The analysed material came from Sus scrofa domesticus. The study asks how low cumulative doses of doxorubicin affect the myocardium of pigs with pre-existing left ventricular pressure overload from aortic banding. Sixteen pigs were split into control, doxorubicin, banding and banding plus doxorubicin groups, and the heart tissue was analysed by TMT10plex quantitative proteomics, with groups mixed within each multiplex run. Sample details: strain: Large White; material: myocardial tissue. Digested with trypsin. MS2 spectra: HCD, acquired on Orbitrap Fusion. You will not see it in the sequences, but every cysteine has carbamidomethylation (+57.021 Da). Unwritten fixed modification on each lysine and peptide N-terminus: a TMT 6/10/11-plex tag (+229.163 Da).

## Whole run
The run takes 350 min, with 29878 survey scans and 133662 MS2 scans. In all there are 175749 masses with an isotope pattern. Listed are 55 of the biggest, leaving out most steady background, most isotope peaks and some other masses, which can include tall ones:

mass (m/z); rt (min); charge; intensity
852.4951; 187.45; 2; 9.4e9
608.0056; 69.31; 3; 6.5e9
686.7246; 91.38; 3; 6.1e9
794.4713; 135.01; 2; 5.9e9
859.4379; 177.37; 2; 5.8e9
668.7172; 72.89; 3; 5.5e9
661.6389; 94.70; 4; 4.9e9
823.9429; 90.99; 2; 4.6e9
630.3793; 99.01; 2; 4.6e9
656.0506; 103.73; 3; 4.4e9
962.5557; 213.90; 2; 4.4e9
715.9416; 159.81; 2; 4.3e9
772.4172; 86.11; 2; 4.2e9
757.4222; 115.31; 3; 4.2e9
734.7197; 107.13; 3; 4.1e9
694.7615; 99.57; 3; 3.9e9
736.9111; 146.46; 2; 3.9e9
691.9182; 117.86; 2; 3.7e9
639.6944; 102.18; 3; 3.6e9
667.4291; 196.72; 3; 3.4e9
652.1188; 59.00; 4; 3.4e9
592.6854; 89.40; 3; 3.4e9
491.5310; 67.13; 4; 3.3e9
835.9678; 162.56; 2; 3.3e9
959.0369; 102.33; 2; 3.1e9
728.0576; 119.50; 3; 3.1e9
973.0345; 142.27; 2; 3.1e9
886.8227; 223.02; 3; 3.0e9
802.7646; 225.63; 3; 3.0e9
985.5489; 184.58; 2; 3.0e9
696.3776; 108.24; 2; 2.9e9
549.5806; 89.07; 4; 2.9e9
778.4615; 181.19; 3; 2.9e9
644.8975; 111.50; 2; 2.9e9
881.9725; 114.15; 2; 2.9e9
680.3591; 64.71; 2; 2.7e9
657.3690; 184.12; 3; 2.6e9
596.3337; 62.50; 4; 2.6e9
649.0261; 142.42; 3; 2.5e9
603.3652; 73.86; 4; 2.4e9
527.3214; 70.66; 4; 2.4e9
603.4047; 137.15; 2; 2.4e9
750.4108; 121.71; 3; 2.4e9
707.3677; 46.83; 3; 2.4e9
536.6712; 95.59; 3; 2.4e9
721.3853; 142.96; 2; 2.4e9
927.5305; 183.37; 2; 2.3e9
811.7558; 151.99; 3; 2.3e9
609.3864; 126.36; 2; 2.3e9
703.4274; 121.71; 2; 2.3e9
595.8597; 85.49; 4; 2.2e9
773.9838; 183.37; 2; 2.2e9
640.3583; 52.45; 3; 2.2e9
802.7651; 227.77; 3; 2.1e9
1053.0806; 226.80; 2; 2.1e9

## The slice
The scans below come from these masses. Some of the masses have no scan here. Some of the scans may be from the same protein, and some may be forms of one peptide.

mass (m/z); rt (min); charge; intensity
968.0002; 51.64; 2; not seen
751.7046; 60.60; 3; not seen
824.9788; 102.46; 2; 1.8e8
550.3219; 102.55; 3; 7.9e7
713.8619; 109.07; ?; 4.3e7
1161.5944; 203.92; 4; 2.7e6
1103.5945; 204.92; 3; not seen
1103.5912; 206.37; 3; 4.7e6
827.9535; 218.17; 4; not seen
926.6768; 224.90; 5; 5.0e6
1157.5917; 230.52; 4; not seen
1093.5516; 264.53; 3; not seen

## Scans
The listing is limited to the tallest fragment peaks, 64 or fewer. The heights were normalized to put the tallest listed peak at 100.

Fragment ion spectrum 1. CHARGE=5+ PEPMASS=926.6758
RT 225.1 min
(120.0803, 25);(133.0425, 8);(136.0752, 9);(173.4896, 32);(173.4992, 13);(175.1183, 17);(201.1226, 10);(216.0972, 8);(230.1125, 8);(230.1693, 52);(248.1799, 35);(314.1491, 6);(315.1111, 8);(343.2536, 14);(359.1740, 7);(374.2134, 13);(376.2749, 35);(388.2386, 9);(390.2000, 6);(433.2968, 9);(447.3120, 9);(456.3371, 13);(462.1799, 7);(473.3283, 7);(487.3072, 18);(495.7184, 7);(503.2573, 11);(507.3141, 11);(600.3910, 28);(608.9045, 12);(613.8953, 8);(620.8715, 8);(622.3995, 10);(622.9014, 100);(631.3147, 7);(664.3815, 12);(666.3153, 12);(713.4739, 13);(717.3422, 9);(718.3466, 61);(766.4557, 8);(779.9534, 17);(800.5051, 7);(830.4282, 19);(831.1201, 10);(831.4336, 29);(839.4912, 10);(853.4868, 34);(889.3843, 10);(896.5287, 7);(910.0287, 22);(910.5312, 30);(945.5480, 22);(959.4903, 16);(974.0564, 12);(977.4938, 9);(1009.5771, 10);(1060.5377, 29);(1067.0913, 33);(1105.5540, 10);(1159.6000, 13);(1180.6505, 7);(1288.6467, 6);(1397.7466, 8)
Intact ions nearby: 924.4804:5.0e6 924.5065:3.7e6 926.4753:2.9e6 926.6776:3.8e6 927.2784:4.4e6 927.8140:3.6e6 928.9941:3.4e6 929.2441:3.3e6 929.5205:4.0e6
Fragment annotation:
imm F	120.0803
imm C(cam)	133.0425
y1	175.1183
internal IS	201.1226
internal SQ	216.0972
internal TQ	230.1125
whole tag	230.1693
internal PGC	315.1111
internal INM	359.1740
y3	374.2134
b2	388.2386
internal PGCF	462.1799
b3	487.3072
y4	503.2573
b4	600.3910
b8-H2O 2+	613.8953
b8 2+	622.9014
y5	631.3147
b5	713.4739
y6	718.3466
b11 2+	779.9534
b6	800.5051
y7	831.4336
b12 2+	853.4868
b13 2+	910.0287
b13 2+ isotope	910.5312
b14 2+	945.5480
y8	959.4903
b15 2+	974.0564
b16 2+	1009.5771
y9	1060.5377
b17 2+	1067.0913
y10	1159.6000
b19 2+	1180.6505
y11	1288.6467
Assignment: SAVLISSKPGCFIAGADINMLSACTTSQEVTQISQEAQR at M+2, probability 0.90
From: Trifunctional enzyme subunit alpha, mitochondrial (HADHA, Q29554)

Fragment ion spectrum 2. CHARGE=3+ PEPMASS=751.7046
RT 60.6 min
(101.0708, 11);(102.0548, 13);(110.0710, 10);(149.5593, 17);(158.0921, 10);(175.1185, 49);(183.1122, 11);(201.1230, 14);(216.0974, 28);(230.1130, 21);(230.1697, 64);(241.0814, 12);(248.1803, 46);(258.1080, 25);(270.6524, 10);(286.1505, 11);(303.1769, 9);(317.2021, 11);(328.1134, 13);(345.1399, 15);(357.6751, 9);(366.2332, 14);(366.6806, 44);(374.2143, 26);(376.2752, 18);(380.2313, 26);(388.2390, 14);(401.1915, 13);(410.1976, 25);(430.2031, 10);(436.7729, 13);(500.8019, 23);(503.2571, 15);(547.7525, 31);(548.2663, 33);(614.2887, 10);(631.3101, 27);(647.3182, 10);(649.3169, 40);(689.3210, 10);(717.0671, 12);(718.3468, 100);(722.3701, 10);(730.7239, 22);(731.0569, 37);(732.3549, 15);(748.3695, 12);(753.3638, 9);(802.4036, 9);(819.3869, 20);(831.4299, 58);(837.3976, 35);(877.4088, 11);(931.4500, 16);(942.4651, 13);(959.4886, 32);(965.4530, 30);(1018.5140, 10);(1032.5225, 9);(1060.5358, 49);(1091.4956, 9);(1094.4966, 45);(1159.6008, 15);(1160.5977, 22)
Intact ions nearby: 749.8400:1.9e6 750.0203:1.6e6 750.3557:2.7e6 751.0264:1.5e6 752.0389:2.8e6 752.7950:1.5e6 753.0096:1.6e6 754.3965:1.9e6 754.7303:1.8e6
Fragment annotation:
imm Q	101.0708
imm E	102.0548
y1-NH3	158.0921
y1	175.1185
internal VT-H2O	183.1122
internal VT	201.1230
internal SQ	216.0974
internal TQ	230.1130
whole tag	230.1697
internal QE	258.1080
y2-NH3	286.1505
y2	303.1769
b1	317.2021
internal SQE	345.1399
y3	374.2143
b2	388.2390
y4	503.2571
b3	548.2663
y5-NH3	614.2887
y5	631.3101
b4	649.3169
y6	718.3468
b5-H2O	732.3549
b6-H2O	819.3869
y7	831.4299
b6	837.3976
y8-NH3	942.4651
y8	959.4886
b7	965.4530
y9	1060.5358
b8	1094.4966
y10	1159.6008
y10 isotope	1160.5977
Assignment: SACTTSQEVTQISQEAQR, probability 0.99
From: Trifunctional enzyme subunit alpha, mitochondrial (HADHA, Q29554)

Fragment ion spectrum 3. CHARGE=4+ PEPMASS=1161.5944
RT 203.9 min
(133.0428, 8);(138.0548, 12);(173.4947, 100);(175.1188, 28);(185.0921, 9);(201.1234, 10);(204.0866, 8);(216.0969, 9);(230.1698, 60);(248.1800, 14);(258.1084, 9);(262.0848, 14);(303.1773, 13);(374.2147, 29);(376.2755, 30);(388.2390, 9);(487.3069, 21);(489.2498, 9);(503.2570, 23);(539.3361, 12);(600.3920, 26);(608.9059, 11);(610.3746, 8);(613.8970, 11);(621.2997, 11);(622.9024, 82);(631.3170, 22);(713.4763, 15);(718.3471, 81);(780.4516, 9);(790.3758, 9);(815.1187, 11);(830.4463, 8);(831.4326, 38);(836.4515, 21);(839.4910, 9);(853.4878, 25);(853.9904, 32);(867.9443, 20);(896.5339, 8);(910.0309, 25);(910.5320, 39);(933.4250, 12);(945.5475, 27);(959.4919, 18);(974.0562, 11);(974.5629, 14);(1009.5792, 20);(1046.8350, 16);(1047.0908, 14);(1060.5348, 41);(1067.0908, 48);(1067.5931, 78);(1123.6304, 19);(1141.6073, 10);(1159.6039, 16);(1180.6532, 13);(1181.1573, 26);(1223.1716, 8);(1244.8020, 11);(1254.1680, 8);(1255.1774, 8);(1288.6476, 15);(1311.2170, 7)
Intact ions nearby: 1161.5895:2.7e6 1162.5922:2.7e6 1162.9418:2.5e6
Relative to scan 2, this peptide measures about 2390.26 Da heavier. The peaks in common include scan 2's y3, y4, y5, y6, y7, y8, y9 and y10.
Fragment annotation:
imm C(cam)	133.0428
y1	175.1188
internal IS	201.1234
internal SQ	216.0969
whole tag	230.1698
internal QE	258.1084
internal NM[Oxidation]	262.0848
y2	303.1773
y3	374.2147
b2	388.2390
b3	487.3069
y4	503.2570
b4	600.3920
b8-H2O 2+	613.8970
b8 2+	622.9024
y5	631.3170
b5	713.4763
y6	718.3471
y7	831.4326
b12 2+	853.4878
b12 2+ isotope	853.9904
b13 2+	910.0309
b13 2+ isotope	910.5320
b14 2+	945.5475
y8	959.4919
b15 2+	974.0562
b15 2+ isotope	974.5629
b16 2+	1009.5792
y9	1060.5348
b17 2+	1067.0908
b17 2+ isotope	1067.5931
b18 2+	1123.6304
y10	1159.6039
b19 2+	1180.6532
b19 2+ isotope	1181.1573
b8	1244.8020
b20 2+	1254.1680
y11	1288.6476
Assignment: SAVLISSKPGCFIAGADINM[Oxidation]LSACTTSQEVTQISQEAQR, probability 0.99
From: Trifunctional enzyme subunit alpha, mitochondrial (HADHA, Q29554)

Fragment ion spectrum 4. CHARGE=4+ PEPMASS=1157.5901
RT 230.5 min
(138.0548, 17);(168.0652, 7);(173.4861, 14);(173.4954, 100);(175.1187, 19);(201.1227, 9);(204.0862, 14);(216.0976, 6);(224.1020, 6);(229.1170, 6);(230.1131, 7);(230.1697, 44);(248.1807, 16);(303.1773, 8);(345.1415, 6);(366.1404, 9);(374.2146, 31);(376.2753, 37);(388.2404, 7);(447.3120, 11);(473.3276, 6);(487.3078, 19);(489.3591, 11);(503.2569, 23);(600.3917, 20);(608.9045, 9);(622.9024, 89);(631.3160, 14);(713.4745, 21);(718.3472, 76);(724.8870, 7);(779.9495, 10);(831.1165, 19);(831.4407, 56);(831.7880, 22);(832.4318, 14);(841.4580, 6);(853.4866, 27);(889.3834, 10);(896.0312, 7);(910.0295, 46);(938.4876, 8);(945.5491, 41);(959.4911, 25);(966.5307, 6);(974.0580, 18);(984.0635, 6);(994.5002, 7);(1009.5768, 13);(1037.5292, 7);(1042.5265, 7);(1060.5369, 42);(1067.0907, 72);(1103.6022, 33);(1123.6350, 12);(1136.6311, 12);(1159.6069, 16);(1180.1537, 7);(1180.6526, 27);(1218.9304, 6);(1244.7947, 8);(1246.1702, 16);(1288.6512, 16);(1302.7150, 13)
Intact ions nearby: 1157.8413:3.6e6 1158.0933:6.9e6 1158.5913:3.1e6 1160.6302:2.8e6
Relative to scan 3, this peptide measures about 16.02 Da lighter. Shared peaks include scan 3's y3, y4, y5, y6, y8, y9, y10 and y11. Moved by the same mass, divided by the ion's charge: that scan's b20 2+ to 1246.1702.
Fragment annotation:
y1	175.1187
internal IS	201.1227
internal SQ	216.0976
internal DI	229.1170
internal TQ	230.1131
whole tag	230.1697
y2	303.1773
internal SQE	345.1415
y3	374.2146
b2	388.2404
b3	487.3078
y4	503.2569
b4	600.3917
b8 2+	622.9024
y5	631.3160
b5	713.4745
y6	718.3472
b11 2+	779.9495
b12 2+	853.4866
b13 2+	910.0295
b14 2+	945.5491
y8	959.4911
b15 2+	974.0580
b16 2+	1009.5768
y9-H2O	1042.5265
y9	1060.5369
b17 2+	1067.0907
b18 2+	1123.6350
y10	1159.6069
b19 2+	1180.6526
b8	1244.7947
b20 2+	1246.1702
y11	1288.6512
b21 2+	1302.7150
Assignment: SAVLISSKPGCFIAGADINMLSACTTSQEVTQISQEAQR, probability 0.99
From: Trifunctional enzyme subunit alpha, mitochondrial (HADHA, Q29554)

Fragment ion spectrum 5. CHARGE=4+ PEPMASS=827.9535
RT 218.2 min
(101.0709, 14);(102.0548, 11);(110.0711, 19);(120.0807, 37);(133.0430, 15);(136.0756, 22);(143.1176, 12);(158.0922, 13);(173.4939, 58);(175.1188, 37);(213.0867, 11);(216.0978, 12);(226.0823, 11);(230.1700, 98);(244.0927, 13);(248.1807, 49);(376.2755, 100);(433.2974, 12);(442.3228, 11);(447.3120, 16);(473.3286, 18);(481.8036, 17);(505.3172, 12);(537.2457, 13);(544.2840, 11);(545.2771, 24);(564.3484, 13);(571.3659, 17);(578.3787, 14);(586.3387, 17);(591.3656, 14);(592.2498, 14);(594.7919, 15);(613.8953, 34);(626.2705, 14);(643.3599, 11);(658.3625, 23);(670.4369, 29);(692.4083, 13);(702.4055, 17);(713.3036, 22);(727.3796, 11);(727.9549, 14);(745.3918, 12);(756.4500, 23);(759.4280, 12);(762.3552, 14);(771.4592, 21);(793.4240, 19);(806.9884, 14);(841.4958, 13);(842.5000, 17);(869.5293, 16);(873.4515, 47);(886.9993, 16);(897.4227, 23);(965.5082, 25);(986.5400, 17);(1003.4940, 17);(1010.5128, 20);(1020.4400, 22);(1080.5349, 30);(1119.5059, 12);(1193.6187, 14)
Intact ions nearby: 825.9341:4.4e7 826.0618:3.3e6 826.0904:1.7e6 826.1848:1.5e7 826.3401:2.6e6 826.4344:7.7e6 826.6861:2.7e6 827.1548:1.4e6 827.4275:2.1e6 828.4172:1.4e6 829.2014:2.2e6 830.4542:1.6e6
Fragment annotation:
imm Q	101.0709
imm E	102.0548
imm C(cam)	133.0430
imm Y	136.0756
y1-NH3	158.0922
y1	175.1188
whole tag	230.1700
b7 2+	578.3787
b8 2+	613.8953
y4	626.2705
b9 2+	670.4369
y5	713.3036
b10 2+	727.9549
b12 2+	806.9884
b13 2+	886.9993
y7	897.4227
y8	1010.5128
Assignment: STKPIVAAIN[Deamidated]GTCLGGGLELAISCQYR, probability 0.85; else STKPIVAAINGTCLGGGLELAISCQYR at M+1, probability 0.05
Deamidation and a 13C precursor both add about 1 Da.
From: Trifunctional enzyme subunit alpha, mitochondrial (HADHA, Q29554)

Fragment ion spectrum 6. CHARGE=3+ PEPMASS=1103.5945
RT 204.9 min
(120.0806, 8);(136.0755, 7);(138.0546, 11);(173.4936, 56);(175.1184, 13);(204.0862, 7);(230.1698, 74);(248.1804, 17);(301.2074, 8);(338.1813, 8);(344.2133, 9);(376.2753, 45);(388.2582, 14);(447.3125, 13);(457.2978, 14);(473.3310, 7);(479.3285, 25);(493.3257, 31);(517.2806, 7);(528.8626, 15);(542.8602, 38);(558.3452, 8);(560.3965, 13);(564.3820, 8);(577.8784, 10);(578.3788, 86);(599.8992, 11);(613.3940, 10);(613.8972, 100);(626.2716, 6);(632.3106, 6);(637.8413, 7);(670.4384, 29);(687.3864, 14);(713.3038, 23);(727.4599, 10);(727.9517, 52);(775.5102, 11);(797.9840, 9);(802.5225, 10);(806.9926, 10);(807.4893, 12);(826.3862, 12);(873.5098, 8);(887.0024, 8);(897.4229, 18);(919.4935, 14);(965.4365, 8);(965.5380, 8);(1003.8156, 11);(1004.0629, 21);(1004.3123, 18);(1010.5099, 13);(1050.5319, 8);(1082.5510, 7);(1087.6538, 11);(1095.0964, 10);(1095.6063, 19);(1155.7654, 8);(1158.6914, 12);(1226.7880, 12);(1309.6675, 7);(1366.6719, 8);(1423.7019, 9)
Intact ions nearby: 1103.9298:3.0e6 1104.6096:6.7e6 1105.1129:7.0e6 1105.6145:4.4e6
The same neutral mass as scan 5, in a different charge state, but 13 min earlier. Shared peaks include that scan's b10 2+, b12 2+, b13 2+, y1, y4, y5, y7 and y8.
Fragment annotation:
imm Y	136.0755
y1	175.1184
whole tag	230.1698
y2	338.1813
b3 2+	388.2582
b5 2+	493.3257
b6 2+	542.8602
b7 2+	578.3788
b8 2+	613.8972
y4	626.2716
b9 2+	670.4384
y5	713.3038
b10 2+	727.9517
b3	775.5102
b12-H2O 2+	797.9840
b12 2+	806.9926
b12 2+ isotope	807.4893
y6	826.3862
b13 2+	887.0024
y7	897.4229
y8	1010.5099
b8	1226.7880
y11	1309.6675
y12	1366.6719
y13	1423.7019
Assignment: STKPIVAAIN[Deamidated]GTCLGGGLELAISCQYR, probability 0.95
From: Trifunctional enzyme subunit alpha, mitochondrial (HADHA, Q29554)

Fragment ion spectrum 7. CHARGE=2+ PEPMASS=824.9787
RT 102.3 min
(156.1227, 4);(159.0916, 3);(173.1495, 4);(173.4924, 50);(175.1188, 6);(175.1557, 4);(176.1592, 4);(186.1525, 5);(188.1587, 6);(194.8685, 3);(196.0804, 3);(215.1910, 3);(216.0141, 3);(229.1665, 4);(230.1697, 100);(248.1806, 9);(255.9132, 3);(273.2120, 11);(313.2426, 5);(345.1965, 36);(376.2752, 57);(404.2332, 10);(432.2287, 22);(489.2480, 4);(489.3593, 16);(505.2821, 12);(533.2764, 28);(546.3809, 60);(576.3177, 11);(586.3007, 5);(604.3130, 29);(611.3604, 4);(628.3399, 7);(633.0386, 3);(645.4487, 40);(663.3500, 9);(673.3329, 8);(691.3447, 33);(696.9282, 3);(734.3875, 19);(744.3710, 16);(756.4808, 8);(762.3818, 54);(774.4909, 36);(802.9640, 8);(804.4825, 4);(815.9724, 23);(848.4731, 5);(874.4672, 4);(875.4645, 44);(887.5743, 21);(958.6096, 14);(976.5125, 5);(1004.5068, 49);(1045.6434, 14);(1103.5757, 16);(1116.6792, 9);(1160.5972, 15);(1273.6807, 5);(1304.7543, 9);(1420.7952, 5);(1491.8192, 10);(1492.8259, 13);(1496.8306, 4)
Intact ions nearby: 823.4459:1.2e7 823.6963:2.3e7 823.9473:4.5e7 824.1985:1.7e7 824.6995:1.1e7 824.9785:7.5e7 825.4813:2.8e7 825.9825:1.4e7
Fragment annotation:
whole tag	230.1697
b1	345.1965
y1	376.2752
a2	404.2332
b2	432.2287
y2	489.3593
a3	505.2821
b3	533.2764
y3	546.3809
a4	576.3177
b4-H2O	586.3007
b4	604.3130
y4	645.4487
a5	663.3500
b5-H2O	673.3329
b5	691.3447
a6	734.3875
b6-H2O	744.3710
y5-H2O	756.4808
b6	762.3818
y5	774.4909
prec-H2O 2+	815.9724
b7	875.4645
y6	887.5743
y7	958.6096
a8	976.5125
b8	1004.5068
y8	1045.6434
b9	1103.5757
y9	1116.6792
b10	1160.5972
b11	1273.6807
y11	1304.7543
Assignment: DSTASAIEVGLK, probability 0.99
From: a variant or close relative of Trifunctional enzyme subunit alpha, mitochondrial (HADHA, Q29554)

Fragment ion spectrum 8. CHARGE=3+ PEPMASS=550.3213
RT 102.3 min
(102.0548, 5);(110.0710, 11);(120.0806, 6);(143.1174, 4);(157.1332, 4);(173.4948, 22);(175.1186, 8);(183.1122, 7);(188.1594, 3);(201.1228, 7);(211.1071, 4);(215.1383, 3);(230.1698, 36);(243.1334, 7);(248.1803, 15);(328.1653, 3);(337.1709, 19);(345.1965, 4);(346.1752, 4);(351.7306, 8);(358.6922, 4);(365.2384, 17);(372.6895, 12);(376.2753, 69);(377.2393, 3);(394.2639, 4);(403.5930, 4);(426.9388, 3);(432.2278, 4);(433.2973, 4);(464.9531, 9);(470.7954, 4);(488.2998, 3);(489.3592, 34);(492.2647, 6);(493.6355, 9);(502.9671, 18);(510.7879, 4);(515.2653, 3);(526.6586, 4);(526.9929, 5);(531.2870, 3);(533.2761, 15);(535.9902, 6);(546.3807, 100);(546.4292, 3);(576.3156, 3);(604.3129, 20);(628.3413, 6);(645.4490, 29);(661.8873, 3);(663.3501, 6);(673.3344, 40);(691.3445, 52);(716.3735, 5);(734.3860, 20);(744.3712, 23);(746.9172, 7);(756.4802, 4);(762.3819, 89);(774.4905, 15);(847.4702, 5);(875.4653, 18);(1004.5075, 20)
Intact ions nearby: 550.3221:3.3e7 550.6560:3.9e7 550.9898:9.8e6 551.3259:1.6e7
The same neutral mass as scan 7, in a different charge state and at about the same time. Recurring here: scan 7's b6, b7, b8, y1, y2, y3, y4 and y5.
Fragment annotation:
imm E	102.0548
internal IE-CO	215.1383
whole tag	230.1698
internal IE	243.1334
b1	345.1965
y1	376.2753
b2	432.2278
y2	489.3592
b3-H2O	515.2653
b3	533.2761
y3	546.3807
a4	576.3156
b4	604.3129
y4	645.4490
a5	663.3501
b5-H2O	673.3344
b5	691.3445
a6	734.3860
b6-H2O	744.3712
y5-H2O	756.4802
b6	762.3819
y5	774.4905
a7	847.4702
b7	875.4653
b8	1004.5075
Assignment: DSTASAIEVGLK, probability 0.99
From: a variant or close relative of Trifunctional enzyme subunit alpha, mitochondrial (HADHA, Q29554)

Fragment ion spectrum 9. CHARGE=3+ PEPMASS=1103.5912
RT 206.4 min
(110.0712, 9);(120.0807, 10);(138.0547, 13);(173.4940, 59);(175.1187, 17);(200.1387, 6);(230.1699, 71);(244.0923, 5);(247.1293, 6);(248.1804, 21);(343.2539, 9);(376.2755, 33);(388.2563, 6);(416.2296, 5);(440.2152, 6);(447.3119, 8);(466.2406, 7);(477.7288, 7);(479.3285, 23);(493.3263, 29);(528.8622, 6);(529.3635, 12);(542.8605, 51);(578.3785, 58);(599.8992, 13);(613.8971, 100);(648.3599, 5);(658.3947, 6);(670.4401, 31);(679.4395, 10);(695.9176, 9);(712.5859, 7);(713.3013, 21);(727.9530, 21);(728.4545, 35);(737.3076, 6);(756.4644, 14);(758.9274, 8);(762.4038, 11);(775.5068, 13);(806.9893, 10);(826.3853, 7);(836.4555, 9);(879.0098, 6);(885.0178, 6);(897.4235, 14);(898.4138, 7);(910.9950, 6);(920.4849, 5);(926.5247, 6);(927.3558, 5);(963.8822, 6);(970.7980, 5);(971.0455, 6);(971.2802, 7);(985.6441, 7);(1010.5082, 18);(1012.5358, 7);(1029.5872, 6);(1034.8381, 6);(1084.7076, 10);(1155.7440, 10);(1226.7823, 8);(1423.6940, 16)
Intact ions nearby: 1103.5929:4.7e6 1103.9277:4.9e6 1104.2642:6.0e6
The same precursor as scan 6. Recurring here: that scan's b10 2+, b12 2+, y1, y5, y6, y7, y8 and y13.
Fragment annotation:
y1	175.1187
whole tag	230.1699
b3 2+	388.2563
y7-H2O 2+	440.2152
y3	466.2406
b5 2+	493.3263
b6 2+	542.8605
b7 2+	578.3785
b8 2+	613.8971
b9 2+	670.4401
y5	713.3013
b10 2+	727.9530
b10 2+ isotope	728.4545
b11 2+	756.4644
b3	775.5068
b12 2+	806.9893
y6	826.3853
y7	897.4235
b5	985.6441
y8	1010.5082
b6	1084.7076
b7	1155.7440
b8	1226.7823
y13	1423.6940
Assignment: STKPIVAAIN[Deamidated]GTCLGGGLELAISCQYR, probability 0.99
From: Trifunctional enzyme subunit alpha, mitochondrial (HADHA, Q29554)

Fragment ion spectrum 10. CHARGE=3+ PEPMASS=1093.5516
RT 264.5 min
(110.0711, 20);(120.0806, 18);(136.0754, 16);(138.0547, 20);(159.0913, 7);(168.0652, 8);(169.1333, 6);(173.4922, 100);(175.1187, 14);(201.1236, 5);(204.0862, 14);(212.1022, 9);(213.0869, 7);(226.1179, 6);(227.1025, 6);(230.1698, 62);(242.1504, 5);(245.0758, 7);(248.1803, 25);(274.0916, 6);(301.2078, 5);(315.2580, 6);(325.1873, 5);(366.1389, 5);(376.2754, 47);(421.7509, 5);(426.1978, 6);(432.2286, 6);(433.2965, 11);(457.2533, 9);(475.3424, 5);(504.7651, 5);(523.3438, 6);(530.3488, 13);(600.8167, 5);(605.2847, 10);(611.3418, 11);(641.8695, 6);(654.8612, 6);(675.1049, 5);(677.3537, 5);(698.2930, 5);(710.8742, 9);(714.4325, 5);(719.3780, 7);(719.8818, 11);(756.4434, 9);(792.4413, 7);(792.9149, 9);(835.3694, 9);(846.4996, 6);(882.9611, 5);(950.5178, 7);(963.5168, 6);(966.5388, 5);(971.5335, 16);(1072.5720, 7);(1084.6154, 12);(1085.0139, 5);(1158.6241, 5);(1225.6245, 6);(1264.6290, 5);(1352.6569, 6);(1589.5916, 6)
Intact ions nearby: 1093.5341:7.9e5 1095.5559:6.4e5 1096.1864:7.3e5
Fragment annotation:
imm H	110.0711
imm F	120.0806
imm W	159.0913
y1	175.1187
whole tag	230.1698
b9 2+	611.3418
b10 2+	654.8612
y6	677.3537
b11-NH3 2+	710.8742
b5	714.4325
b11 2+	719.3780
b11 2+ isotope	719.8818
b12 2+	792.9149
b15 2+	963.5168
b7	971.5335
b8	1084.6154
Assignment: VNTLGQELHSEFIEVM[Oxidation]NEVWSSSQIR at M+1, probability 0.85
From: Trifunctional enzyme subunit alpha, mitochondrial (HADHA, Q29554)

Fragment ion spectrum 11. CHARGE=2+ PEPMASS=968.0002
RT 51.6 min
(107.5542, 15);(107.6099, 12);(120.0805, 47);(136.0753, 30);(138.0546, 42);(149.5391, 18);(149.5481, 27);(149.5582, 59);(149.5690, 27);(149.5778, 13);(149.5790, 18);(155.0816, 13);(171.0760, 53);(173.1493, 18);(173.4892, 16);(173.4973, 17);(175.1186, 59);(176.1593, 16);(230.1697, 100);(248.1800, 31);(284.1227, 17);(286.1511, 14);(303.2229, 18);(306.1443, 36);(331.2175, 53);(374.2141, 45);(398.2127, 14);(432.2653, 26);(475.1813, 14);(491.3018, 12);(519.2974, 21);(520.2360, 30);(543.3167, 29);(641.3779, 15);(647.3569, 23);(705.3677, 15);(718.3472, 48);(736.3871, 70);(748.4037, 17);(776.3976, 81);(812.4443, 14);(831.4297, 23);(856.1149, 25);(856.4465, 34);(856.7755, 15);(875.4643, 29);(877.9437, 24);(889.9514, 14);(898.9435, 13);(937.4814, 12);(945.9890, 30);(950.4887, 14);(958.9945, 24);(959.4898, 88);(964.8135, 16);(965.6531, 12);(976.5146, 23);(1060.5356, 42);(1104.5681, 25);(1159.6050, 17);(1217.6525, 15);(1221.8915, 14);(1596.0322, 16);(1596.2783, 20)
Against scan 2, this peptide measures about 318.11 Da lighter. The peaks in common include that scan's y1, y3, y6, y7, y8, y9 and y10. Moved by the same mass: scan 2's b4 to 331.2175 (b1 here), b6 to 519.2974 (b3 here), b7 to 647.3569 (b4 here), b8 to 776.3976 (b5 here).
Fragment annotation:
y1	175.1186
whole tag	230.1697
y2-NH3	286.1511
a1	303.2229
b1	331.2175
y3	374.2141
b2	432.2653
a3	491.3018
b3	519.2974
b4	647.3569
y6	718.3472
a5	748.4037
b5	776.3976
y7	831.4297
b6	875.4643
prec-H2O 2+	958.9945
y8	959.4898
b7	976.5146
y9	1060.5356
b8	1104.5681
y10	1159.6050
b9	1217.6525
Assignment: TTSQEVTQISQEAQR, probability 0.99
From: Trifunctional enzyme subunit alpha, mitochondrial (HADHA, Q29554)

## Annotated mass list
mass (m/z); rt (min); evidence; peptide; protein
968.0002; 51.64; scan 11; TTSQEVTQISQEAQR; HADHA
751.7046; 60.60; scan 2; SACTTSQEVTQISQEAQR; HADHA
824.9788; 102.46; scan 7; DSTASAIEVGLK; a variant or close relative of HADHA
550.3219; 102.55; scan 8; DSTASAIEVGLK; a variant or close relative of HADHA
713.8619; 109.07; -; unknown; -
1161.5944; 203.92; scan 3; SAVLISSKPGCFIAGADINM[Oxidation]LSACTTSQEVTQISQEAQR; HADHA
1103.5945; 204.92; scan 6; STKPIVAAIN[Deamidated]GTCLGGGLELAISCQYR; HADHA
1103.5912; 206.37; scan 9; STKPIVAAIN[Deamidated]GTCLGGGLELAISCQYR; HADHA
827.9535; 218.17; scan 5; STKPIVAAIN[Deamidated]GTCLGGGLELAISCQYR; HADHA
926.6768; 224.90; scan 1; SAVLISSKPGCFIAGADINMLSACTTSQEVTQISQEAQR at M+2; HADHA
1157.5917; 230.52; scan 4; SAVLISSKPGCFIAGADINMLSACTTSQEVTQISQEAQR; HADHA
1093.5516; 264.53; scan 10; VNTLGQELHSEFIEVM[Oxidation]NEVWSSSQIR at M+1; HADHA

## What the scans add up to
- Scans 1, 2, 3, 4, 5, 6, 7, 8, 9, 10 and 11: 6 peptides of Trifunctional enzyme subunit alpha, mitochondrial (HADHA, Q29554) or of its close relatives.